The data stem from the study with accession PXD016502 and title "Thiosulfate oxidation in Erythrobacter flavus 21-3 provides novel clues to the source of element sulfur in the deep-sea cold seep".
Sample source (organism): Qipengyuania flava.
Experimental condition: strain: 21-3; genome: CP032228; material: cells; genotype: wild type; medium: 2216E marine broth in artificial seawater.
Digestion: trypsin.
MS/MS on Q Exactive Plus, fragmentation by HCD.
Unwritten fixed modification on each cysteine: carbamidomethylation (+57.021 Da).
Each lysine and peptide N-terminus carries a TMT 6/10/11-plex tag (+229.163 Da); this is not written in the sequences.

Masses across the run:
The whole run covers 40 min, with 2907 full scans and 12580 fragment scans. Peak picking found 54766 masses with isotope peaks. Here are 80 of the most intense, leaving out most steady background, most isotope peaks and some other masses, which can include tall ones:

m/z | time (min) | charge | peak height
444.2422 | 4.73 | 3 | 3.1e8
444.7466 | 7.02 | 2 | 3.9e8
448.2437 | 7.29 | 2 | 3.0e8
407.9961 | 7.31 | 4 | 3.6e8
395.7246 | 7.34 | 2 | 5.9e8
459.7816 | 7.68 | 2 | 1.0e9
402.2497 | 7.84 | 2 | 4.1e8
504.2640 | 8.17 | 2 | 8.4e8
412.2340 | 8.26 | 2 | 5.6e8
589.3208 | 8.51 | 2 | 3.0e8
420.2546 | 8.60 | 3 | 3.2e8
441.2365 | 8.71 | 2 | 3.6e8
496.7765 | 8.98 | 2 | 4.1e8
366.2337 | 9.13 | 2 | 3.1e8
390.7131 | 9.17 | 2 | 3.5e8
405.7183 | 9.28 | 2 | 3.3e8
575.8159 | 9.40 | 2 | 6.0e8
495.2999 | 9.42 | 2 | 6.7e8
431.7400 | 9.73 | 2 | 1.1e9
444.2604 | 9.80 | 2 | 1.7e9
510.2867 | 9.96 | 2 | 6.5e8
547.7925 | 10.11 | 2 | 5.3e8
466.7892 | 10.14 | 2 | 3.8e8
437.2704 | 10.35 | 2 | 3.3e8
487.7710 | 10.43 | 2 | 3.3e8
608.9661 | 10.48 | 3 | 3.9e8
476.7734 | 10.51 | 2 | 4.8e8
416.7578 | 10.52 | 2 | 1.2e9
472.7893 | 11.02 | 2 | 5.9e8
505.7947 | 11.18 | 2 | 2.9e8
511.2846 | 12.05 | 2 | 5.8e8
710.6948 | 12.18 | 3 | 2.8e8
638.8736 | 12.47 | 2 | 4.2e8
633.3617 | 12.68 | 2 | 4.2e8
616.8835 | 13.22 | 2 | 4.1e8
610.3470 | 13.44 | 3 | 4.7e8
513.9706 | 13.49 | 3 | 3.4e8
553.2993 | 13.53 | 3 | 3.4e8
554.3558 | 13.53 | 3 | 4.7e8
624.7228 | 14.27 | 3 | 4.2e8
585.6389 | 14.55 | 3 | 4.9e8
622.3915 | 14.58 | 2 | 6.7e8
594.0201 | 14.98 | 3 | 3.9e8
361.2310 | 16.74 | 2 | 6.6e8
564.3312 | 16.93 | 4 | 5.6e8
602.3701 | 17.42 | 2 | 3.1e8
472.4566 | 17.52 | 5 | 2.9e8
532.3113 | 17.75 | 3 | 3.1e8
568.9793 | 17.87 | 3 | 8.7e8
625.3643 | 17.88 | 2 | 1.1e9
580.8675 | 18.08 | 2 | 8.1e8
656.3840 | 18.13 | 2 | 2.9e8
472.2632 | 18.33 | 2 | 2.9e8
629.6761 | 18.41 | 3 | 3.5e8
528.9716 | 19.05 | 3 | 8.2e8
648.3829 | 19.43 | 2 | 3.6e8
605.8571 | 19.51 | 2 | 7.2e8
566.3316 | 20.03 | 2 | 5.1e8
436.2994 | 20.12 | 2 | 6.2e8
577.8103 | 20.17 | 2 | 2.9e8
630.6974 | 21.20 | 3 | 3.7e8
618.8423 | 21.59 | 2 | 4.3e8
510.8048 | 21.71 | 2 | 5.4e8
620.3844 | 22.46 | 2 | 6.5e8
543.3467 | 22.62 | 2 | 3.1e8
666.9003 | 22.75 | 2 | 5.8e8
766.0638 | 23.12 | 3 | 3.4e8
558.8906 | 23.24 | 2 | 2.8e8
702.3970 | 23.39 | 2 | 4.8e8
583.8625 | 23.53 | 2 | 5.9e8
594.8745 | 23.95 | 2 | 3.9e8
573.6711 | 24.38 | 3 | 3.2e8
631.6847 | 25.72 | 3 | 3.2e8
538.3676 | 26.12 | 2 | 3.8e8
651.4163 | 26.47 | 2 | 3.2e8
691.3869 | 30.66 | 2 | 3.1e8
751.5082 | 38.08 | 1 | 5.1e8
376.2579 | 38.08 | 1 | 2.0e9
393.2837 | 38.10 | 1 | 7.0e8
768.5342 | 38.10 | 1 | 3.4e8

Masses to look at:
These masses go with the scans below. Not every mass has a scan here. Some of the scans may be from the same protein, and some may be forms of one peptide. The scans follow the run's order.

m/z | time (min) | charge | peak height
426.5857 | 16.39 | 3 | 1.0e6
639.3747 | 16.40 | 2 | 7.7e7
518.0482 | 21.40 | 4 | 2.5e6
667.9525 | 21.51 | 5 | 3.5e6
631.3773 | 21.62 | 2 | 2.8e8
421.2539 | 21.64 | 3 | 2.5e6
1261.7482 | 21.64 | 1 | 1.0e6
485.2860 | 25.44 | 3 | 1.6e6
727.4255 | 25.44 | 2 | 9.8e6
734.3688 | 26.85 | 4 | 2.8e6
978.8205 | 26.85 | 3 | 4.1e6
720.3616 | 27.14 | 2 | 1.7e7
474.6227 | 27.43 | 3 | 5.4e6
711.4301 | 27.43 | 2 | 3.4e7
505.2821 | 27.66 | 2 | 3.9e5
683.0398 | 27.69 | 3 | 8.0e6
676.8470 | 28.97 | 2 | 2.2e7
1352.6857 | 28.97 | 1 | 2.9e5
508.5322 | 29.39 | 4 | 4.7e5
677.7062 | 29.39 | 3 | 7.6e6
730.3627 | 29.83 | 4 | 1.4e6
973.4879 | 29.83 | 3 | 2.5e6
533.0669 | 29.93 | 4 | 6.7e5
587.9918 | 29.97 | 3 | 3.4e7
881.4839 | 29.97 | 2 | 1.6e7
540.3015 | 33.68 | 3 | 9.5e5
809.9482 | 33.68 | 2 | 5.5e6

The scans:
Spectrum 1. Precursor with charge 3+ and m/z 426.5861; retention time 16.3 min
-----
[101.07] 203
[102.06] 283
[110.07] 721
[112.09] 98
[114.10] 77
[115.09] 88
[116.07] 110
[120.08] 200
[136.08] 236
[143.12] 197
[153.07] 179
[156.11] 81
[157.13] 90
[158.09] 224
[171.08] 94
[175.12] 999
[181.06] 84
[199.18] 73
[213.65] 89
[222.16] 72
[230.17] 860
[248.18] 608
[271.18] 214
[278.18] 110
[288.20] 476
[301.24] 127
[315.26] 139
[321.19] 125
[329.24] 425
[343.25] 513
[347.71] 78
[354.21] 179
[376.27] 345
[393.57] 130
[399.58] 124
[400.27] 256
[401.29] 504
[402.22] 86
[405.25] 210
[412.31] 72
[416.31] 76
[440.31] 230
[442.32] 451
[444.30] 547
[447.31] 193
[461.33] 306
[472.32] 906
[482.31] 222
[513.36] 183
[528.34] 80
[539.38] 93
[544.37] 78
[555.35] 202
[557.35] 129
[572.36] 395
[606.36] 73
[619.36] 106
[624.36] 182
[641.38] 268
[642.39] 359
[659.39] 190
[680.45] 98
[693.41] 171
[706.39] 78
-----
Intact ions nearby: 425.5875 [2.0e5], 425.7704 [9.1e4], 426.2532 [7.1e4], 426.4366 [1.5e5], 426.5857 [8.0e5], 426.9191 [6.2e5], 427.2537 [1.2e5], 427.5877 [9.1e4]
Best match: LTQSM(ox)AIIR (confident)
Protein: Glutathione S-transferase class-mu 26 kDa isozyme (P08515, Schistosoma japonicum)
Annotated peaks: imm Q 101.07 | imm R-NH3 112.09 | y1-NH3 158.09 | y1 175.12 | cleaved tag 230.17 | y2-NH3 271.18 | y2 288.20 | a1 315.26 | b1 343.25 | y3 401.29 | precursor-CH4SO+++ 405.25 | a2 416.31 | b2 444.30 | y4 472.32 | a3 544.37 | b3 572.36 | y5 619.36 | b4-H2O 641.38 | y6-CH4SO 642.39 | b4 659.39 | y6 706.39

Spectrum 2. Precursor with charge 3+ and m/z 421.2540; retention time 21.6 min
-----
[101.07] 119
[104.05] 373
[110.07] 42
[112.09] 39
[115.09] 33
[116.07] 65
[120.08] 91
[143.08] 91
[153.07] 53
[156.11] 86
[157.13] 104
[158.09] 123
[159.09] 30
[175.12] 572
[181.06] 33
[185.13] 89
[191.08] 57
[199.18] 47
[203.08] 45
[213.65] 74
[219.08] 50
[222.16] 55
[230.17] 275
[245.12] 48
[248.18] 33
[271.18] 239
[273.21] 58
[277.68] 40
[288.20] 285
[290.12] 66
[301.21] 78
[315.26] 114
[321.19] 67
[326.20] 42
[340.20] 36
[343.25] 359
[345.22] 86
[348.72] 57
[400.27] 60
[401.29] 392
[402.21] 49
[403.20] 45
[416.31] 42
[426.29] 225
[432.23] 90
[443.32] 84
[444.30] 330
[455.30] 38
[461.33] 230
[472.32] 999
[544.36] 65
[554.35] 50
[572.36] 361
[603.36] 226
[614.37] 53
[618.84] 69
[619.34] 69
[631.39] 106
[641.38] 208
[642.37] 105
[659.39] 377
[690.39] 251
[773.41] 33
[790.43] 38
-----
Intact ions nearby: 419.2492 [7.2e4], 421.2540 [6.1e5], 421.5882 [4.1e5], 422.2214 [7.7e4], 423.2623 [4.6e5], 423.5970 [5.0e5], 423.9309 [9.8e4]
Compared with scan 1, the neutral mass is about 16.00 Da lighter. Recurring here: that scan's b1, b2, b3, b4, y1, y2, y3 and y4. Shifted by that mass: that scan's y5 to 603.36, y6 to 690.39.
Best match: LTQSMAIIR (confident)
Protein: Glutathione S-transferase class-mu 26 kDa isozyme (P08515, Schistosoma japonicum)
Annotated peaks: imm Q 101.07 | imm M 104.05 | imm R-NH3 112.09 | int(AI-CO) 157.13 | y1-NH3 158.09 | y1 175.12 | int(AI) 185.13 | int(SM-CO) 191.08 | int(MA) 203.08 | int(SM) 219.08 | cleaved tag 230.17 | y2-NH3 271.18 | y2 288.20 | int(SMA) 290.12 | a1 315.26 | b1 343.25 | y3 401.29 | a2 416.31 | b2-H2O 426.29 | b2 444.30 | y4-NH3 455.30 | y4 472.32 | a3 544.36 | b3-H2O 554.35 | b3 572.36 | y5 603.36 | a4 631.39 | b4-H2O 641.38 | b4 659.39 | y6 690.39 | b5-NH3 773.41 | b5 790.43

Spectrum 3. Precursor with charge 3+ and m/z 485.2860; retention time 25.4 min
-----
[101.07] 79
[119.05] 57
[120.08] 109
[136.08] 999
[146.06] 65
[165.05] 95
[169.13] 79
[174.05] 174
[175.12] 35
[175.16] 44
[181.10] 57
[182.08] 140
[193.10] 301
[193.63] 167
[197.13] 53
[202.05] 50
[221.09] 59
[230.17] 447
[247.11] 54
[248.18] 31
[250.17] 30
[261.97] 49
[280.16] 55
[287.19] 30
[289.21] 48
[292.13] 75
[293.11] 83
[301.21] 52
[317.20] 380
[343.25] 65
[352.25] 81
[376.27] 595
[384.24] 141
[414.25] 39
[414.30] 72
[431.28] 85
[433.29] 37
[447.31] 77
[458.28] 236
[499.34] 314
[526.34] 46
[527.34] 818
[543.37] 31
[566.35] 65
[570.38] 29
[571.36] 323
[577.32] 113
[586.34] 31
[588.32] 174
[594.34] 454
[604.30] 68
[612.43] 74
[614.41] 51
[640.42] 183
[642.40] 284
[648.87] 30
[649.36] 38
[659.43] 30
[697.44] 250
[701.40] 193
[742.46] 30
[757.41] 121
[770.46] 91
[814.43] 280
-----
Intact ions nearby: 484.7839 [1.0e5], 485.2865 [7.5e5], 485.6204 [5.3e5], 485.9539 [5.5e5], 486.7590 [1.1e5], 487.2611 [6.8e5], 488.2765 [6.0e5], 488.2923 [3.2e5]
Best match: SPILGYW(diox)K (probable)
Protein: Glutathione S-transferase class-mu 26 kDa isozyme (P08515, Schistosoma japonicum)
Annotated peaks: imm Y 136.08 | int(GY-CO) 193.10 | int(GY) 221.09 | cleaved tag 230.17 | a1 289.21 | b1 317.20 | y1 376.27 | b2 414.25 | a3 499.34 | b3 527.34 | y2-NH3 577.32 | y2 594.34 | a4 612.43 | b4 640.42 | b5 697.44 | y3 757.41 | y4 814.43

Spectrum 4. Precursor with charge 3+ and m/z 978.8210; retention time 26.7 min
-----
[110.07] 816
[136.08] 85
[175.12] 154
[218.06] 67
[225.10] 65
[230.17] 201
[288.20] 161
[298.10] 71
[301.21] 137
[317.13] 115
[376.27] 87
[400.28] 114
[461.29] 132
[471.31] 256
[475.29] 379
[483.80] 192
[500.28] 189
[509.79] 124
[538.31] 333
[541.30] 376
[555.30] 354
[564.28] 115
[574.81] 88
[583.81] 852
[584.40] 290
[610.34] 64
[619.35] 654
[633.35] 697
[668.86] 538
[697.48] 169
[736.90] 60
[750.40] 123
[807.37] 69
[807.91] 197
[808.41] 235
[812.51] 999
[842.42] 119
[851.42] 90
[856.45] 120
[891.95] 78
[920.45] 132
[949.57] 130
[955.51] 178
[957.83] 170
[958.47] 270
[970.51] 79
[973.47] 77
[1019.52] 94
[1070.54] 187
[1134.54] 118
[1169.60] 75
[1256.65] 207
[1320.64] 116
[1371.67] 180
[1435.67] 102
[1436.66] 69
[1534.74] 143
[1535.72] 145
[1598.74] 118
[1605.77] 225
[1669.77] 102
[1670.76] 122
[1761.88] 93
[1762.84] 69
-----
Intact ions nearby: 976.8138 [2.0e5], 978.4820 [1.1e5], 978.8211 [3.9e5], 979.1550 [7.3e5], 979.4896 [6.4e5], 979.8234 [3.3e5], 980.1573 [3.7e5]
Best match: AVAILDHCGVAYDSVDVLQDM(ox)EIR (confident)
Protein: Glutaredoxin (grlA, A0A222ESG6, Qipengyuania flava)
Annotated peaks: imm H 110.07 | imm Y 136.08 | y1 175.12 | int(CG) 218.06 | cleaved tag 230.17 | y2 288.20 | int(HC) 298.10 | b1 301.21 | int(CGV) 317.13 | b2 400.28 | b3 471.31 | b7++ 475.29 | y4-CH4SO 500.28 | b8++ 555.30 | y4 564.28 | b9-H2O++ 574.81 | b9++ 583.81 | b4 584.40 | b10++ 633.35 | b11++ 668.86 | b5 697.48 | b12++ 750.40 | y6 807.37 | b13++ 807.91 | b13++ iso1 808.41 | b6 812.51 | b14-H2O++ 842.42 | b14++ 851.42 | y7-CH4SO 856.45 | b15-H2O++ 891.95 | y7 920.45 | b7 949.57 | b16++ 958.47 | y8 1019.52 | y9-CH4SO 1070.54 | y9 1134.54 | y11-CH4SO 1256.65 | y11 1320.64 | b23-H2O++ 1371.67 | y12 1435.67 | y13-CH4SO 1534.74 | y13 1598.74 | y14-CH4SO 1605.77 | y14 1669.77

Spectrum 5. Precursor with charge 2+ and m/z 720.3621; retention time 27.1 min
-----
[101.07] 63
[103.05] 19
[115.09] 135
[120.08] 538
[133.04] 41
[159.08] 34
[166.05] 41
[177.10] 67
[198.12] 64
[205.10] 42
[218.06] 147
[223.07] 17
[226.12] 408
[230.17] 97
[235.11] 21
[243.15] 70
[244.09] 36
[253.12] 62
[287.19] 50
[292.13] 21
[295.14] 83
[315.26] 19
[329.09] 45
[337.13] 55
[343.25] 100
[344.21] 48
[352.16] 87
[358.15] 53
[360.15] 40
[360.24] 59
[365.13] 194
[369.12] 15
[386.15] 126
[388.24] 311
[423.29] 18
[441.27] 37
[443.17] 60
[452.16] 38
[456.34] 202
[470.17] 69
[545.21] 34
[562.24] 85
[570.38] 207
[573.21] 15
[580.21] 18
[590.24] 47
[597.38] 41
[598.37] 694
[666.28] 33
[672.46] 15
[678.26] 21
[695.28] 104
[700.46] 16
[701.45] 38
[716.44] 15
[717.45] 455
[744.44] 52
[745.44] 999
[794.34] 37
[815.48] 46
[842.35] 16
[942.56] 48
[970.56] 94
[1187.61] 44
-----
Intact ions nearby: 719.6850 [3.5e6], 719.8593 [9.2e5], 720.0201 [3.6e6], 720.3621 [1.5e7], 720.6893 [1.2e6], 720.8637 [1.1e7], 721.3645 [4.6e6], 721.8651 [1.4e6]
Best match: GTPLFPQCGFS (confident)
Protein: Glutaredoxin (grlA, A0A222ESG6, Qipengyuania flava)
Annotated peaks: imm Q 101.07 | imm F 120.08 | imm C(cam) 133.04 | int(GF-CO) 177.10 | int(PQ-CO) 198.12 | int(GF) 205.10 | int(CG) 218.06 | int(PQ) 226.12 | cleaved tag 230.17 | y2-H2O 235.11 | y2 253.12 | b1 287.19 | y3-H2O 292.13 | a2 360.24 | int(CGF) 365.13 | int(PQC) 386.15 | b2 388.24 | int(PQCG) 443.17 | y4-H2O 452.16 | y4 470.17 | a4 570.38 | y5-H2O 580.21 | int(PQCGF) 590.24 | b4 598.37 | y6-NH3 678.26 | y6 695.28 | a5 717.45 | b5 745.44 | y7 842.35 | a7 942.56 | b7 970.56 | b9 1187.61

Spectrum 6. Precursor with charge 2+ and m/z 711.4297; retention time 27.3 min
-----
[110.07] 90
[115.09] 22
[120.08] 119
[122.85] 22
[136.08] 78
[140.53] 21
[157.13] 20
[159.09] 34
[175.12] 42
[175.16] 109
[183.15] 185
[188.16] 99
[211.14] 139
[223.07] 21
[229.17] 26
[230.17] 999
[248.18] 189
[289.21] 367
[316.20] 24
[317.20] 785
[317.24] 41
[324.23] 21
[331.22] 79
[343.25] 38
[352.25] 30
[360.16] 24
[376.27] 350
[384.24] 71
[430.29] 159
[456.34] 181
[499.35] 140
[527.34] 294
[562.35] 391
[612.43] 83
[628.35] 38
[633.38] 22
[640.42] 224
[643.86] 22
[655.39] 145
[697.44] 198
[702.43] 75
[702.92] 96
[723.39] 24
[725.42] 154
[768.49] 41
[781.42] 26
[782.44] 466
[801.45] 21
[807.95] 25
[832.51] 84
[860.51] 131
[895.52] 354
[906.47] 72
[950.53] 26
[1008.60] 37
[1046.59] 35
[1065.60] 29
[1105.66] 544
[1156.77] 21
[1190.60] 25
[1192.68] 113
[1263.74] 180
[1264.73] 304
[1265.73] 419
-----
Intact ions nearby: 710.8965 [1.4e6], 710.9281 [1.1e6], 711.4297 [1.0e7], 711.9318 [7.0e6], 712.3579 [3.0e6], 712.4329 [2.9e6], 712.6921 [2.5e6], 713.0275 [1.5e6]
Relative to scan 3, this peptide measures about 31.99 Da lighter. Shared peaks include scan 3's b1, b3, b4, b5 and y1. Moved by the same mass: that scan's y2 to 562.35, y3 to 725.42, y4 to 782.44.
Best match: SPILGYWK (confident)
Protein: Glutathione S-transferase class-mu 26 kDa isozyme (P08515, Schistosoma japonicum)
Annotated peaks: imm Y 136.08 | imm W 159.09 | int(PI-CO) 183.15 | int(PI) 211.14 | cleaved tag 230.17 | a1 289.21 | b1 317.20 | int(PIL) 324.23 | y1 376.27 | a3 499.35 | b3 527.34 | y2 562.35 | a4 612.43 | b4 640.42 | b5 697.44 | precursor-H2O++ 702.43 | precursor-H2O++ iso1 702.92 | y3 725.42 | y4 782.44 | a6 832.51 | b6 860.51 | y5 895.52 | y6 1008.60 | b7 1046.59 | y7 1105.66

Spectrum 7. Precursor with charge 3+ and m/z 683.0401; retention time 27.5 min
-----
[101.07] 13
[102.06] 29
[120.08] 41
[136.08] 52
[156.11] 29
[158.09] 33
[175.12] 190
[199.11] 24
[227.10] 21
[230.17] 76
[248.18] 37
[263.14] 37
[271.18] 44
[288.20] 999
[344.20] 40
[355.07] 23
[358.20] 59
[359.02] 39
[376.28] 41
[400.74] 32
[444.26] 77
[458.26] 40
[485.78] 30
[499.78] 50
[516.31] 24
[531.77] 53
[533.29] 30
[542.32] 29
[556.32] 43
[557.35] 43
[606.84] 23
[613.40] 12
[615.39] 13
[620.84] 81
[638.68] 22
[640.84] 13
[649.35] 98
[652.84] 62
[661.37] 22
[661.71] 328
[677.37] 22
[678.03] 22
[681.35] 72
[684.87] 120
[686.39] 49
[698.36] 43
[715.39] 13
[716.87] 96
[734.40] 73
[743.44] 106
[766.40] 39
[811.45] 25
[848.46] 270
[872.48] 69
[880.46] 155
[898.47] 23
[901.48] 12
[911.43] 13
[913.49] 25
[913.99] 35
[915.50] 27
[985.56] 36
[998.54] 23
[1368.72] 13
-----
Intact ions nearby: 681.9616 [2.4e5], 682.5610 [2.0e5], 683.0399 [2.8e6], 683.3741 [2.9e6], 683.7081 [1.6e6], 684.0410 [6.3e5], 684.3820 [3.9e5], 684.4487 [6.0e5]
Best match: ERAEISM(ox)LEGAVLDIR (confident)
Protein: Glutathione S-transferase class-mu 26 kDa isozyme (P08515, Schistosoma japonicum)
Annotated peaks: imm E 102.06 | y1-NH3 158.09 | y1 175.12 | cleaved tag 230.17 | y2-NH3 271.18 | y2 288.20 | b4++ 358.20 | b6++ 458.26 | y4 516.31 | b7++ 531.77 | y5 615.39 | b9++ 652.84 | precursor-CH4SO+++ 661.71 | precursor-NH3+++ 677.37 | b10++ 681.35 | b4-NH3 698.36 | b4 715.39 | b11++ 716.87 | y7 743.44 | b12++ 766.40 | b5-NH3 811.45 | y8 872.48 | b14++ 880.46 | b6-NH3 898.47 | b6 915.50 | y9 985.56 | b7-CH4SO 998.54 | b11-CH4SO 1368.72

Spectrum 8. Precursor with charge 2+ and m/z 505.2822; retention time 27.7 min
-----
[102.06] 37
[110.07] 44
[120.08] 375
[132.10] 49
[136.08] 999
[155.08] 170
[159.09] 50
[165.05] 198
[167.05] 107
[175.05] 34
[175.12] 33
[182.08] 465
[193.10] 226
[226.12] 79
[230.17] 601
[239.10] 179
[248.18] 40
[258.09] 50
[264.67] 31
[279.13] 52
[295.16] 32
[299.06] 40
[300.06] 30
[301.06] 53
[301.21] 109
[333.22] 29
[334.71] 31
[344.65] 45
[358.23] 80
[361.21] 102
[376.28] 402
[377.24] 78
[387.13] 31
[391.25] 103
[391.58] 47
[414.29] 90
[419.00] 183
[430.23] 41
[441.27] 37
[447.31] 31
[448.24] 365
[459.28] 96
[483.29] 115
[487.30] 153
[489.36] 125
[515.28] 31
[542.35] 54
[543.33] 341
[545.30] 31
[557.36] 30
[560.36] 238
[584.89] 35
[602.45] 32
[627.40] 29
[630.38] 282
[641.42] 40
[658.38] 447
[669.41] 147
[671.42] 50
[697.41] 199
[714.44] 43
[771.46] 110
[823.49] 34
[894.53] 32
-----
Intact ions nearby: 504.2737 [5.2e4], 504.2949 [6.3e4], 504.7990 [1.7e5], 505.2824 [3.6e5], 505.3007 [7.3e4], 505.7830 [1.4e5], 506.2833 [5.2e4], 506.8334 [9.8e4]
Best match: MSPILGY (confident)
Protein: Glutathione S-transferase class-mu 26 kDa isozyme (P08515, Schistosoma japonicum)
Annotated peaks: imm Y 136.08 | y1 182.08 | cleaved tag 230.17 | y2 239.10 | a1 333.22 | b1 361.21 | b2-H2O 430.23 | b2 448.24 | b3 545.30 | a4 630.38 | b4 658.38 | b5 771.46

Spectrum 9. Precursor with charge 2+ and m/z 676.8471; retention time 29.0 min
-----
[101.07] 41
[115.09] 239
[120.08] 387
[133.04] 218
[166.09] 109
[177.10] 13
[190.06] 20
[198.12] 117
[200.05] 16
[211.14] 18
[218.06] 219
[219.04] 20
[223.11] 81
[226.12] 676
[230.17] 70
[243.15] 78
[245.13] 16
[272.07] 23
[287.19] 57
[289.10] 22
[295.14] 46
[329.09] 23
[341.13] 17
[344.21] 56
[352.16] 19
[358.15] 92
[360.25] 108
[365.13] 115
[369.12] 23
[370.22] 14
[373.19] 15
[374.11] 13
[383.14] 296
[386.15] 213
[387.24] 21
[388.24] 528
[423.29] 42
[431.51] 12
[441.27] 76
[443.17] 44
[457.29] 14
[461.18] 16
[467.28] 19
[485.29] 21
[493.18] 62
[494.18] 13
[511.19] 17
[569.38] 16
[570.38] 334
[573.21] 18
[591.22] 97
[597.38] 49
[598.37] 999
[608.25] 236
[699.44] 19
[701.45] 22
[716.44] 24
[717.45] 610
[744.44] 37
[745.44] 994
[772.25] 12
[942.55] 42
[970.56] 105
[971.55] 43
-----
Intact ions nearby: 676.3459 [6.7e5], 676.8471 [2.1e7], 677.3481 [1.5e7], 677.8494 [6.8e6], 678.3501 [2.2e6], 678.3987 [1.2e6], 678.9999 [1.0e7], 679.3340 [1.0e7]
Against scan 5, the neutral mass is about 87.03 Da lighter. Recurring here: that scan's b1, b2, b4, b5 and b7. Moved by the same mass: that scan's y2 to 166.09 (y1 here), y4 to 383.14 (y3 here), y6 to 608.25 (y5 here).
Best match: GTPLFPQCGF (confident)
Protein: Glutaredoxin (grlA, A0A222ESG6, Qipengyuania flava)
Annotated peaks: imm Q 101.07 | imm F 120.08 | imm C(cam) 133.04 | y1 166.09 | int(CG-CO) 190.06 | int(PQ-CO) 198.12 | int(PL) 211.14 | int(CG) 218.06 | y2 223.11 | int(PQ) 226.12 | cleaved tag 230.17 | int(FP) 245.13 | b1 287.19 | int(QC) 289.10 | a2 360.25 | y3-H2O 365.13 | b2-H2O 370.22 | int(FPQ) 373.19 | y3 383.14 | int(PQC) 386.15 | b2 388.24 | int(PQCG) 443.17 | a3 457.29 | b3-H2O 467.28 | b3 485.29 | y4-H2O 493.18 | y4 511.19 | a4 570.38 | y5-NH3 591.22 | b4 598.37 | y5 608.25 | a5 717.45 | b5 745.44 | a7 942.55 | b7 970.56

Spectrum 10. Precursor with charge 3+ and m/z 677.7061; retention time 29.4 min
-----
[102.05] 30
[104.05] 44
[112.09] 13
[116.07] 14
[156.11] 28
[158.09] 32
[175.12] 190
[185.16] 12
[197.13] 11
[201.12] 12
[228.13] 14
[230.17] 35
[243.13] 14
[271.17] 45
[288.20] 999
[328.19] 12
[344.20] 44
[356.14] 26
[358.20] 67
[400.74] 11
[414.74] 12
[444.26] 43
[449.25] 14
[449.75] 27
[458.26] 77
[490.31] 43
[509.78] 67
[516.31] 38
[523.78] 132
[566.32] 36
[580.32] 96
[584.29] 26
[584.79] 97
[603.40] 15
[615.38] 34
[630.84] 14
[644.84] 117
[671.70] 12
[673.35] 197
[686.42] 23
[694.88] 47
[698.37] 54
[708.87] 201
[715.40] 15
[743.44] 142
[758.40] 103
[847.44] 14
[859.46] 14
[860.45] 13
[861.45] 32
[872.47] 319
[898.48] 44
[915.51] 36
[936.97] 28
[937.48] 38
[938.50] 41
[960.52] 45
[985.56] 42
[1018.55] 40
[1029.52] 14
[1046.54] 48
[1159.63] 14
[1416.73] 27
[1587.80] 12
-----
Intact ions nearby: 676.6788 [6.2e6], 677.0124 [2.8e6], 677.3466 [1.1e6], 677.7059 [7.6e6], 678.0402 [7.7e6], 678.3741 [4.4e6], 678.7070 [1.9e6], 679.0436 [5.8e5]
Relative to scan 7, this peptide measures about 16.00 Da lighter. Recurring here: scan 7's b6, b6++, y1, y2, y4, y5, y7 and y9. Moved by the same mass, divided by the ion's charge: scan 7's b7++ to 523.78, b9++ to 644.84, b10++ to 673.35, b11++ to 708.87, b12++ to 758.40.
Best match: ERAEISMLEGAVLDIR (confident)
Protein: Glutathione S-transferase class-mu 26 kDa isozyme (P08515, Schistosoma japonicum)
Annotated peaks: imm E 102.05 | imm M 104.05 | imm R-NH3 112.09 | y1-NH3 158.09 | y1 175.12 | int(IS) 201.12 | int(GAV) 228.13 | cleaved tag 230.17 | int(EI) 243.13 | y2-NH3 271.17 | y2 288.20 | int(VLD) 328.19 | b4++ 358.20 | b5++ 414.74 | b6-H2O++ 449.25 | b6-NH3++ 449.75 | b6++ 458.26 | y4 516.31 | b7++ 523.78 | b8++ 580.32 | y5 615.38 | b9++ 644.84 | precursor-H2O+++ 671.70 | b10++ 673.35 | y6 686.42 | b4-NH3 698.37 | b11++ 708.87 | b4 715.40 | y7 743.44 | b12++ 758.40 | b14++ 872.47 | b6-NH3 898.48 | b6 915.51 | y9 985.56 | b7-NH3 1029.52 | b8 1159.63 | b11 1416.73

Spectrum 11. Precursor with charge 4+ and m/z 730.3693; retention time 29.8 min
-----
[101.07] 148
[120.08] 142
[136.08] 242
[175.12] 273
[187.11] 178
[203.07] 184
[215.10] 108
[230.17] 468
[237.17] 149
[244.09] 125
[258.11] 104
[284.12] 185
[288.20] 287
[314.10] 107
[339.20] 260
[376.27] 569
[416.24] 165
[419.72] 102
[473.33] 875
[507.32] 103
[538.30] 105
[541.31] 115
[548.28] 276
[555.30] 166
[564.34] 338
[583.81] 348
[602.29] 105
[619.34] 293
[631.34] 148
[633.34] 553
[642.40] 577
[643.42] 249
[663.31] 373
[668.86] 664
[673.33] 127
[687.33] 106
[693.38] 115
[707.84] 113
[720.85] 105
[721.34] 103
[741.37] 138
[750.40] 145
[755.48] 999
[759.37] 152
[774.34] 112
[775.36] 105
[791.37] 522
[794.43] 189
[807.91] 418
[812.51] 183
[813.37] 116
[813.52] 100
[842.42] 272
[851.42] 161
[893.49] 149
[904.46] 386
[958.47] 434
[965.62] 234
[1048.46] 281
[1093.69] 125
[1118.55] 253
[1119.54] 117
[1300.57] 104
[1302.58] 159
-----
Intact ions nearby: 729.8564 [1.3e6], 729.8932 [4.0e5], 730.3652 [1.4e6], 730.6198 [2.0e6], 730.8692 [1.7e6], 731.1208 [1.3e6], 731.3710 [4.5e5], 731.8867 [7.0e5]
Compared with scan 4, this peptide measures about 15.99 Da lighter. Shared peaks include that scan's b10++, b11++, b12++, b13++, b14++, b16++, y1 and y2. Moved by the same mass: that scan's y4 to 548.28, y6 to 791.37, y7 to 904.46, y9 to 1118.55.
Best match: AVAILDHCGVAYDSVDVLQDMEIR (confident)
Protein: Glutaredoxin (grlA, A0A222ESG6, Qipengyuania flava)
Annotated peaks: imm Q 101.07 | imm Y 136.08 | y1 175.12 | cleaved tag 230.17 | y2 288.20 | y4 548.28 | b8++ 555.30 | b9++ 583.81 | b10++ 633.34 | y5 663.31 | b11++ 668.86 | b12++ 750.40 | y6-NH3 774.34 | y6 791.37 | b13++ 807.91 | b6 812.51 | b14-H2O++ 842.42 | b14++ 851.42 | y7 904.46 | b16++ 958.47 | y9 1118.55

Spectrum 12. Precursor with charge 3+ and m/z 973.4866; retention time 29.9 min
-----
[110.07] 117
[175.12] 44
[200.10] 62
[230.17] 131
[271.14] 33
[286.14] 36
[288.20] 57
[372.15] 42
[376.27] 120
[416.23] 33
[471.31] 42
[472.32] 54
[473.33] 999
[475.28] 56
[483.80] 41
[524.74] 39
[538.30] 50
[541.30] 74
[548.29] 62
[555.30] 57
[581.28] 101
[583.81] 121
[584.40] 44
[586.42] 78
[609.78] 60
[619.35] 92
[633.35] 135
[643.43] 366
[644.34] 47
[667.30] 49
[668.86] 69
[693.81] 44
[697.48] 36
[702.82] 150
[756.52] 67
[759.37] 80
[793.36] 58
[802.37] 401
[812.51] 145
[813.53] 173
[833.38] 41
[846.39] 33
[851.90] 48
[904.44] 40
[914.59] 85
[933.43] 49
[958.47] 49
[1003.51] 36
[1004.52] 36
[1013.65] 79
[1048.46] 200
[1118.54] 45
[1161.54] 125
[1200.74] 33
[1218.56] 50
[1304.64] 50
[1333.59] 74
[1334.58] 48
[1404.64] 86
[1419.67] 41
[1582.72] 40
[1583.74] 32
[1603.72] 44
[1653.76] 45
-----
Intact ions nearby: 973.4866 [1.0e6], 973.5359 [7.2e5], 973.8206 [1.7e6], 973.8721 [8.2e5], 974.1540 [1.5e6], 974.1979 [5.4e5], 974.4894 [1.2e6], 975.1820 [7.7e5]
Same neutral mass as scan 11, in a different charge state and at about the same time. Shared peaks include that scan's b10++, b11++, b16++, y1, y2, y4, y7 and y9.
Best match: AVAILDHCGVAYDSVDVLQDMEIR (confident)
Protein: Glutaredoxin (grlA, A0A222ESG6, Qipengyuania flava)
Annotated peaks: imm H 110.07 | y1 175.12 | cleaved tag 230.17 | y2 288.20 | b3 471.31 | b7++ 475.28 | y4 548.29 | b8++ 555.30 | b9++ 583.81 | b4 584.40 | b10++ 633.35 | b11++ 668.86 | b5 697.48 | b6 812.51 | y7 904.44 | b16++ 958.47 | y8 1003.51 | y9 1118.54 | y11 1304.64 | y12 1419.67 | y13 1582.72 | y14 1653.76

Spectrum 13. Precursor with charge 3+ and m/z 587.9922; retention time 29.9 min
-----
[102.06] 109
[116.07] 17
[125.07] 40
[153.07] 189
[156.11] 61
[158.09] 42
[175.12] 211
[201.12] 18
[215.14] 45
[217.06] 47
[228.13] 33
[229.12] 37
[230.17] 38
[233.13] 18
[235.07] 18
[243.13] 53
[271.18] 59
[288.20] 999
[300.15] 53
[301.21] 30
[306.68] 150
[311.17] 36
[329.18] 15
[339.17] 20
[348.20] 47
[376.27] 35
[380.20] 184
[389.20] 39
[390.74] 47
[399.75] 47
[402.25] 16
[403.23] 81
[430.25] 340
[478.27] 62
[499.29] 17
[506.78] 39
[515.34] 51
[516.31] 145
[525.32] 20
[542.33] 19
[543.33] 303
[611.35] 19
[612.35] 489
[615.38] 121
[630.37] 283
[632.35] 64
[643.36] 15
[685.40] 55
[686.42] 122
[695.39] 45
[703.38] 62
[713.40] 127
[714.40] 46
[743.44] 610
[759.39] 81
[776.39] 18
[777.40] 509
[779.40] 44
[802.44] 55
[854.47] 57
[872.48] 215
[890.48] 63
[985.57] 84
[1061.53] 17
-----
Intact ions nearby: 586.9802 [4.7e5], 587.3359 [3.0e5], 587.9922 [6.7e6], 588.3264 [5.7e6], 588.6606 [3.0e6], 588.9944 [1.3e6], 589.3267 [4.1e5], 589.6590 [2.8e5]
Against scan 7, this peptide measures about 285.14 Da lighter. Shared peaks include that scan's y1, y2, y4, y5, y7, y8 and y9. Shifted by that mass: that scan's b4 to 430.25 (b2 here), b6 to 630.37 (b4 here).
Best match: AEISM(ox)LEGAVLDIR (confident)
Protein: Glutathione S-transferase class-mu 26 kDa isozyme (P08515, Schistosoma japonicum)
Annotated peaks: imm E 102.06 | y1-NH3 158.09 | y1 175.12 | int(IS) 201.12 | int(EI-CO) 215.14 | int(SM(ox)-H2O) 217.06 | int(GAV) 228.13 | int(LD) 229.12 | cleaved tag 230.17 | int(SM(ox)) 235.07 | int(EI) 243.13 | y2-NH3 271.18 | y2 288.20 | int(LEG) 300.15 | b1 301.21 | a2 402.25 | y3 403.23 | b2 430.25 | y4-NH3 499.29 | a3 515.34 | y4 516.31 | b3-H2O 525.32 | b3 543.33 | b4-H2O 612.35 | y5 615.38 | b4 630.37 | y6 686.42 | b5-CH4SO 713.40 | y7 743.44 | b5-H2O 759.39 | b5 777.40 | y8-H2O 854.47 | y8 872.48 | b6 890.48 | y9 985.57

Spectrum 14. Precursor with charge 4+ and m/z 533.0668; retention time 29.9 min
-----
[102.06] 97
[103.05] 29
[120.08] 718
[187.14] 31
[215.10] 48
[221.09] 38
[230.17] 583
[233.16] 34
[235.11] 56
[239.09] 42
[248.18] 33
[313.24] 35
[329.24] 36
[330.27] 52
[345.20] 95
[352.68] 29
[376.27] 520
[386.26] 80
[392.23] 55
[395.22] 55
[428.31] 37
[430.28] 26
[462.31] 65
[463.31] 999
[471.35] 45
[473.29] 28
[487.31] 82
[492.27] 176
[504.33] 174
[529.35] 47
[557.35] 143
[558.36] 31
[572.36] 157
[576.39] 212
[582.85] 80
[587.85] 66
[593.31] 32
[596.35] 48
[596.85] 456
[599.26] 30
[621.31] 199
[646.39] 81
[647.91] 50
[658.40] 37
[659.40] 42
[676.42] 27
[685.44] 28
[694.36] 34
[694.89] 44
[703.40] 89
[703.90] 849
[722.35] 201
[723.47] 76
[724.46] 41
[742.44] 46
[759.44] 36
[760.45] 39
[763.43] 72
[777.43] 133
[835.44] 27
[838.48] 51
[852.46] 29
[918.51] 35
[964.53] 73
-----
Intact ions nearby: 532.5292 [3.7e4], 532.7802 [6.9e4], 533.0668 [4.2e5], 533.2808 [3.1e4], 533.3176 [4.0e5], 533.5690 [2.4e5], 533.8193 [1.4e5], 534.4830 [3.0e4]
Best match: DFETLKVDFLSK (confident)
Protein: Glutathione S-transferase class-mu 26 kDa isozyme (P08515, Schistosoma japonicum)
Annotated peaks: imm E 102.06 | imm F 120.08 | int(VD) 215.10 | cleaved tag 230.17 | b1 345.20 | y1 376.27 | y2 463.31 | int(LK) 471.35 | b2 492.27 | int(KVD) 572.36 | y3 576.39 | b6-H2O++ 587.85 | a3 593.31 | b6++ 596.85 | b3 621.31 | b7++ 646.39 | y7++ 647.91 | a4 694.36 | b8-H2O++ 694.89 | b8++ 703.90 | b4 722.35 | b9++ 777.43 | b5 835.44 | y5 838.48

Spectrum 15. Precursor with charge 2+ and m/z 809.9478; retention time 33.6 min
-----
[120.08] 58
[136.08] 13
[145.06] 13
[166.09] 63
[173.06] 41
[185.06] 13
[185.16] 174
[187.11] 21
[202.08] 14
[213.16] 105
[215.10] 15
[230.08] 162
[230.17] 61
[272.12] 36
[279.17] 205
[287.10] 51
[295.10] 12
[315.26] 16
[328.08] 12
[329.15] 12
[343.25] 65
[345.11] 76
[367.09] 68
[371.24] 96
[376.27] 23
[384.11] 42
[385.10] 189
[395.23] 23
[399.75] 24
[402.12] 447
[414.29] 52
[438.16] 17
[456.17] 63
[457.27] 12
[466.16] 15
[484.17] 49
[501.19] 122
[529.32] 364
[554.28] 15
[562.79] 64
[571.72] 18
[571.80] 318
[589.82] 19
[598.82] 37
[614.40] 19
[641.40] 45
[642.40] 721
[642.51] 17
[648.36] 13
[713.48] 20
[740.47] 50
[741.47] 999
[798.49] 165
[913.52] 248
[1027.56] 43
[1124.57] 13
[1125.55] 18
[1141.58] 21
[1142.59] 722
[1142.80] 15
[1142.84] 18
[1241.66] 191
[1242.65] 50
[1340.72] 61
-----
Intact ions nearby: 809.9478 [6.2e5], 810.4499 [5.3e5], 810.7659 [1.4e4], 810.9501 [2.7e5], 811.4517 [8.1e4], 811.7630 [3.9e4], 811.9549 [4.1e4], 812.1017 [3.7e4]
Best match: IADIVGDNDVVLF (confident)
Protein: Glutaredoxin (grlA, A0A222ESG6, Qipengyuania flava)
Annotated peaks: imm F 120.08 | int(GD-CO) 145.06 | y1 166.09 | int(GD) 173.06 | int(IV-CO) 185.16 | int(DV-CO) 187.11 | int(DN-CO) 202.08 | int(IV) 213.16 | int(DV) 215.10 | int(DN) 230.08 | cleaved tag 230.17 | int(VGD) 272.12 | y2 279.17 | int(GDN) 287.10 | a1 315.26 | int(NDV) 329.15 | b1 343.25 | int(DND) 345.11 | int(GDND) 402.12 | b2 414.29 | b3 529.32 | a4 614.40 | b4 642.40 | a5 713.48 | b5 741.47 | b6 798.49 | b7 913.52 | b8 1027.56 | b9-H2O 1124.57 | b9-NH3 1125.55 | b9 1142.59 | b10 1241.66 | b11 1340.72

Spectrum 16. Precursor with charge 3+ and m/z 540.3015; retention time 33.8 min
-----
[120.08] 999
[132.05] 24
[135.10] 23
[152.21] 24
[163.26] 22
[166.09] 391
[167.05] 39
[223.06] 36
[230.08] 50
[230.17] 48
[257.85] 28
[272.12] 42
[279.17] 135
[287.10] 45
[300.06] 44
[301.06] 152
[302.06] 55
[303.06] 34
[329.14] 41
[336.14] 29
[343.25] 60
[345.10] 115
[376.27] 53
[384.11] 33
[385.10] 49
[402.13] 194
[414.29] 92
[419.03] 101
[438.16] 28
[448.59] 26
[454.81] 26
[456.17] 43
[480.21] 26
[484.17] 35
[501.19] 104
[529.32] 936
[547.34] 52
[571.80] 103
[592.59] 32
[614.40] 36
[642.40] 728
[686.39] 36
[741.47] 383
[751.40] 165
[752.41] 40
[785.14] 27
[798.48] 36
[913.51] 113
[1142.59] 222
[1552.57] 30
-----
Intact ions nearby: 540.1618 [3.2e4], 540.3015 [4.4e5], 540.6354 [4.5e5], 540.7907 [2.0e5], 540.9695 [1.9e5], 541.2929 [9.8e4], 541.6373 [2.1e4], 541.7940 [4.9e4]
The same neutral mass as scan 15, at another charge and at about the same time. Shared peaks include that scan's b3, b4, b5, b6, b7, b9, y1 and y2.
Best match: IADIVGDNDVVLF (confident)
Protein: Glutaredoxin (grlA, A0A222ESG6, Qipengyuania flava)
Annotated peaks: imm F 120.08 | y1 166.09 | int(DN) 230.08 | cleaved tag 230.17 | int(VGD) 272.12 | y2 279.17 | int(GDN) 287.10 | int(NDV) 329.14 | b1 343.25 | int(DND) 345.10 | int(GDND) 402.13 | b2 414.29 | b3 529.32 | a4 614.40 | b4 642.40 | b5 741.47 | b6 798.48 | b7 913.51 | b9 1142.59

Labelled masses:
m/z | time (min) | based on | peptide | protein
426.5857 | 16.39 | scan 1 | LTQSM(ox)AIIR | Glutathione S-transferase class-mu 26 kDa isozyme (P08515)
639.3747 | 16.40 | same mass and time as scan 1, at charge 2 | LTQSM(ox)AIIR | Glutathione S-transferase class-mu 26 kDa isozyme (P08515)
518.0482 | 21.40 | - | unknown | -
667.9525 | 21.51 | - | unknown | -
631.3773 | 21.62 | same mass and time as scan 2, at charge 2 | LTQSMAIIR | Glutathione S-transferase class-mu 26 kDa isozyme (P08515)
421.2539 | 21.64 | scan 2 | LTQSMAIIR | Glutathione S-transferase class-mu 26 kDa isozyme (P08515)
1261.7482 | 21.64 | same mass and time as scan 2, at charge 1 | LTQSMAIIR | Glutathione S-transferase class-mu 26 kDa isozyme (P08515)
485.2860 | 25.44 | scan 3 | SPILGYW(diox)K | Glutathione S-transferase class-mu 26 kDa isozyme (P08515)
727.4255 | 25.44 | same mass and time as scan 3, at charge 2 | SPILGYW(diox)K | Glutathione S-transferase class-mu 26 kDa isozyme (P08515)
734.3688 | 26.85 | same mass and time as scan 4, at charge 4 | AVAILDHCGVAYDSVDVLQDM(ox)EIR | grlA
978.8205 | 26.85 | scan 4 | AVAILDHCGVAYDSVDVLQDM(ox)EIR | grlA
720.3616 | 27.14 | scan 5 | GTPLFPQCGFS | grlA
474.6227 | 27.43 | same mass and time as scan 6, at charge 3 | SPILGYWK | Glutathione S-transferase class-mu 26 kDa isozyme (P08515)
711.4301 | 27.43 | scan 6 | SPILGYWK | Glutathione S-transferase class-mu 26 kDa isozyme (P08515)
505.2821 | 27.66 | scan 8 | MSPILGY | Glutathione S-transferase class-mu 26 kDa isozyme (P08515)
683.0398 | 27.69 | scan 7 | ERAEISM(ox)LEGAVLDIR | Glutathione S-transferase class-mu 26 kDa isozyme (P08515)
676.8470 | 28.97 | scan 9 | GTPLFPQCGF | grlA
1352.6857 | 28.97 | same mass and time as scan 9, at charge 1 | GTPLFPQCGF | grlA
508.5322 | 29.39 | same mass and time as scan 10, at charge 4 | ERAEISMLEGAVLDIR | Glutathione S-transferase class-mu 26 kDa isozyme (P08515)
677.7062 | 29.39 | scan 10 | ERAEISMLEGAVLDIR | Glutathione S-transferase class-mu 26 kDa isozyme (P08515)
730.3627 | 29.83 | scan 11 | AVAILDHCGVAYDSVDVLQDMEIR | grlA
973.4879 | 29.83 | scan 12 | AVAILDHCGVAYDSVDVLQDMEIR | grlA
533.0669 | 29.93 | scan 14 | DFETLKVDFLSK | Glutathione S-transferase class-mu 26 kDa isozyme (P08515)
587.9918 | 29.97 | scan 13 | AEISM(ox)LEGAVLDIR | Glutathione S-transferase class-mu 26 kDa isozyme (P08515)
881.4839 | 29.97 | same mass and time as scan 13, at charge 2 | AEISM(ox)LEGAVLDIR | Glutathione S-transferase class-mu 26 kDa isozyme (P08515)
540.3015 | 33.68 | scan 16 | IADIVGDNDVVLF | grlA
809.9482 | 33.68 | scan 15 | IADIVGDNDVVLF | grlA

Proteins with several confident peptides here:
- Scans 1, 2, 3, 6, 7, 8, 10, 13 and 14: 6 peptides of Glutathione S-transferase class-mu 26 kDa isozyme (P08515, Schistosoma japonicum). These scans cover residues 1-9, 65-73, 88-103 and 114-125 of its 218 residues.
- Scans 4, 5, 9, 11, 12, 15 and 16: 4 peptides of Glutaredoxin (grlA, A0A222ESG6, Qipengyuania flava). These scans cover residues 8-20, 23-33 and 36-59 of its 110 residues.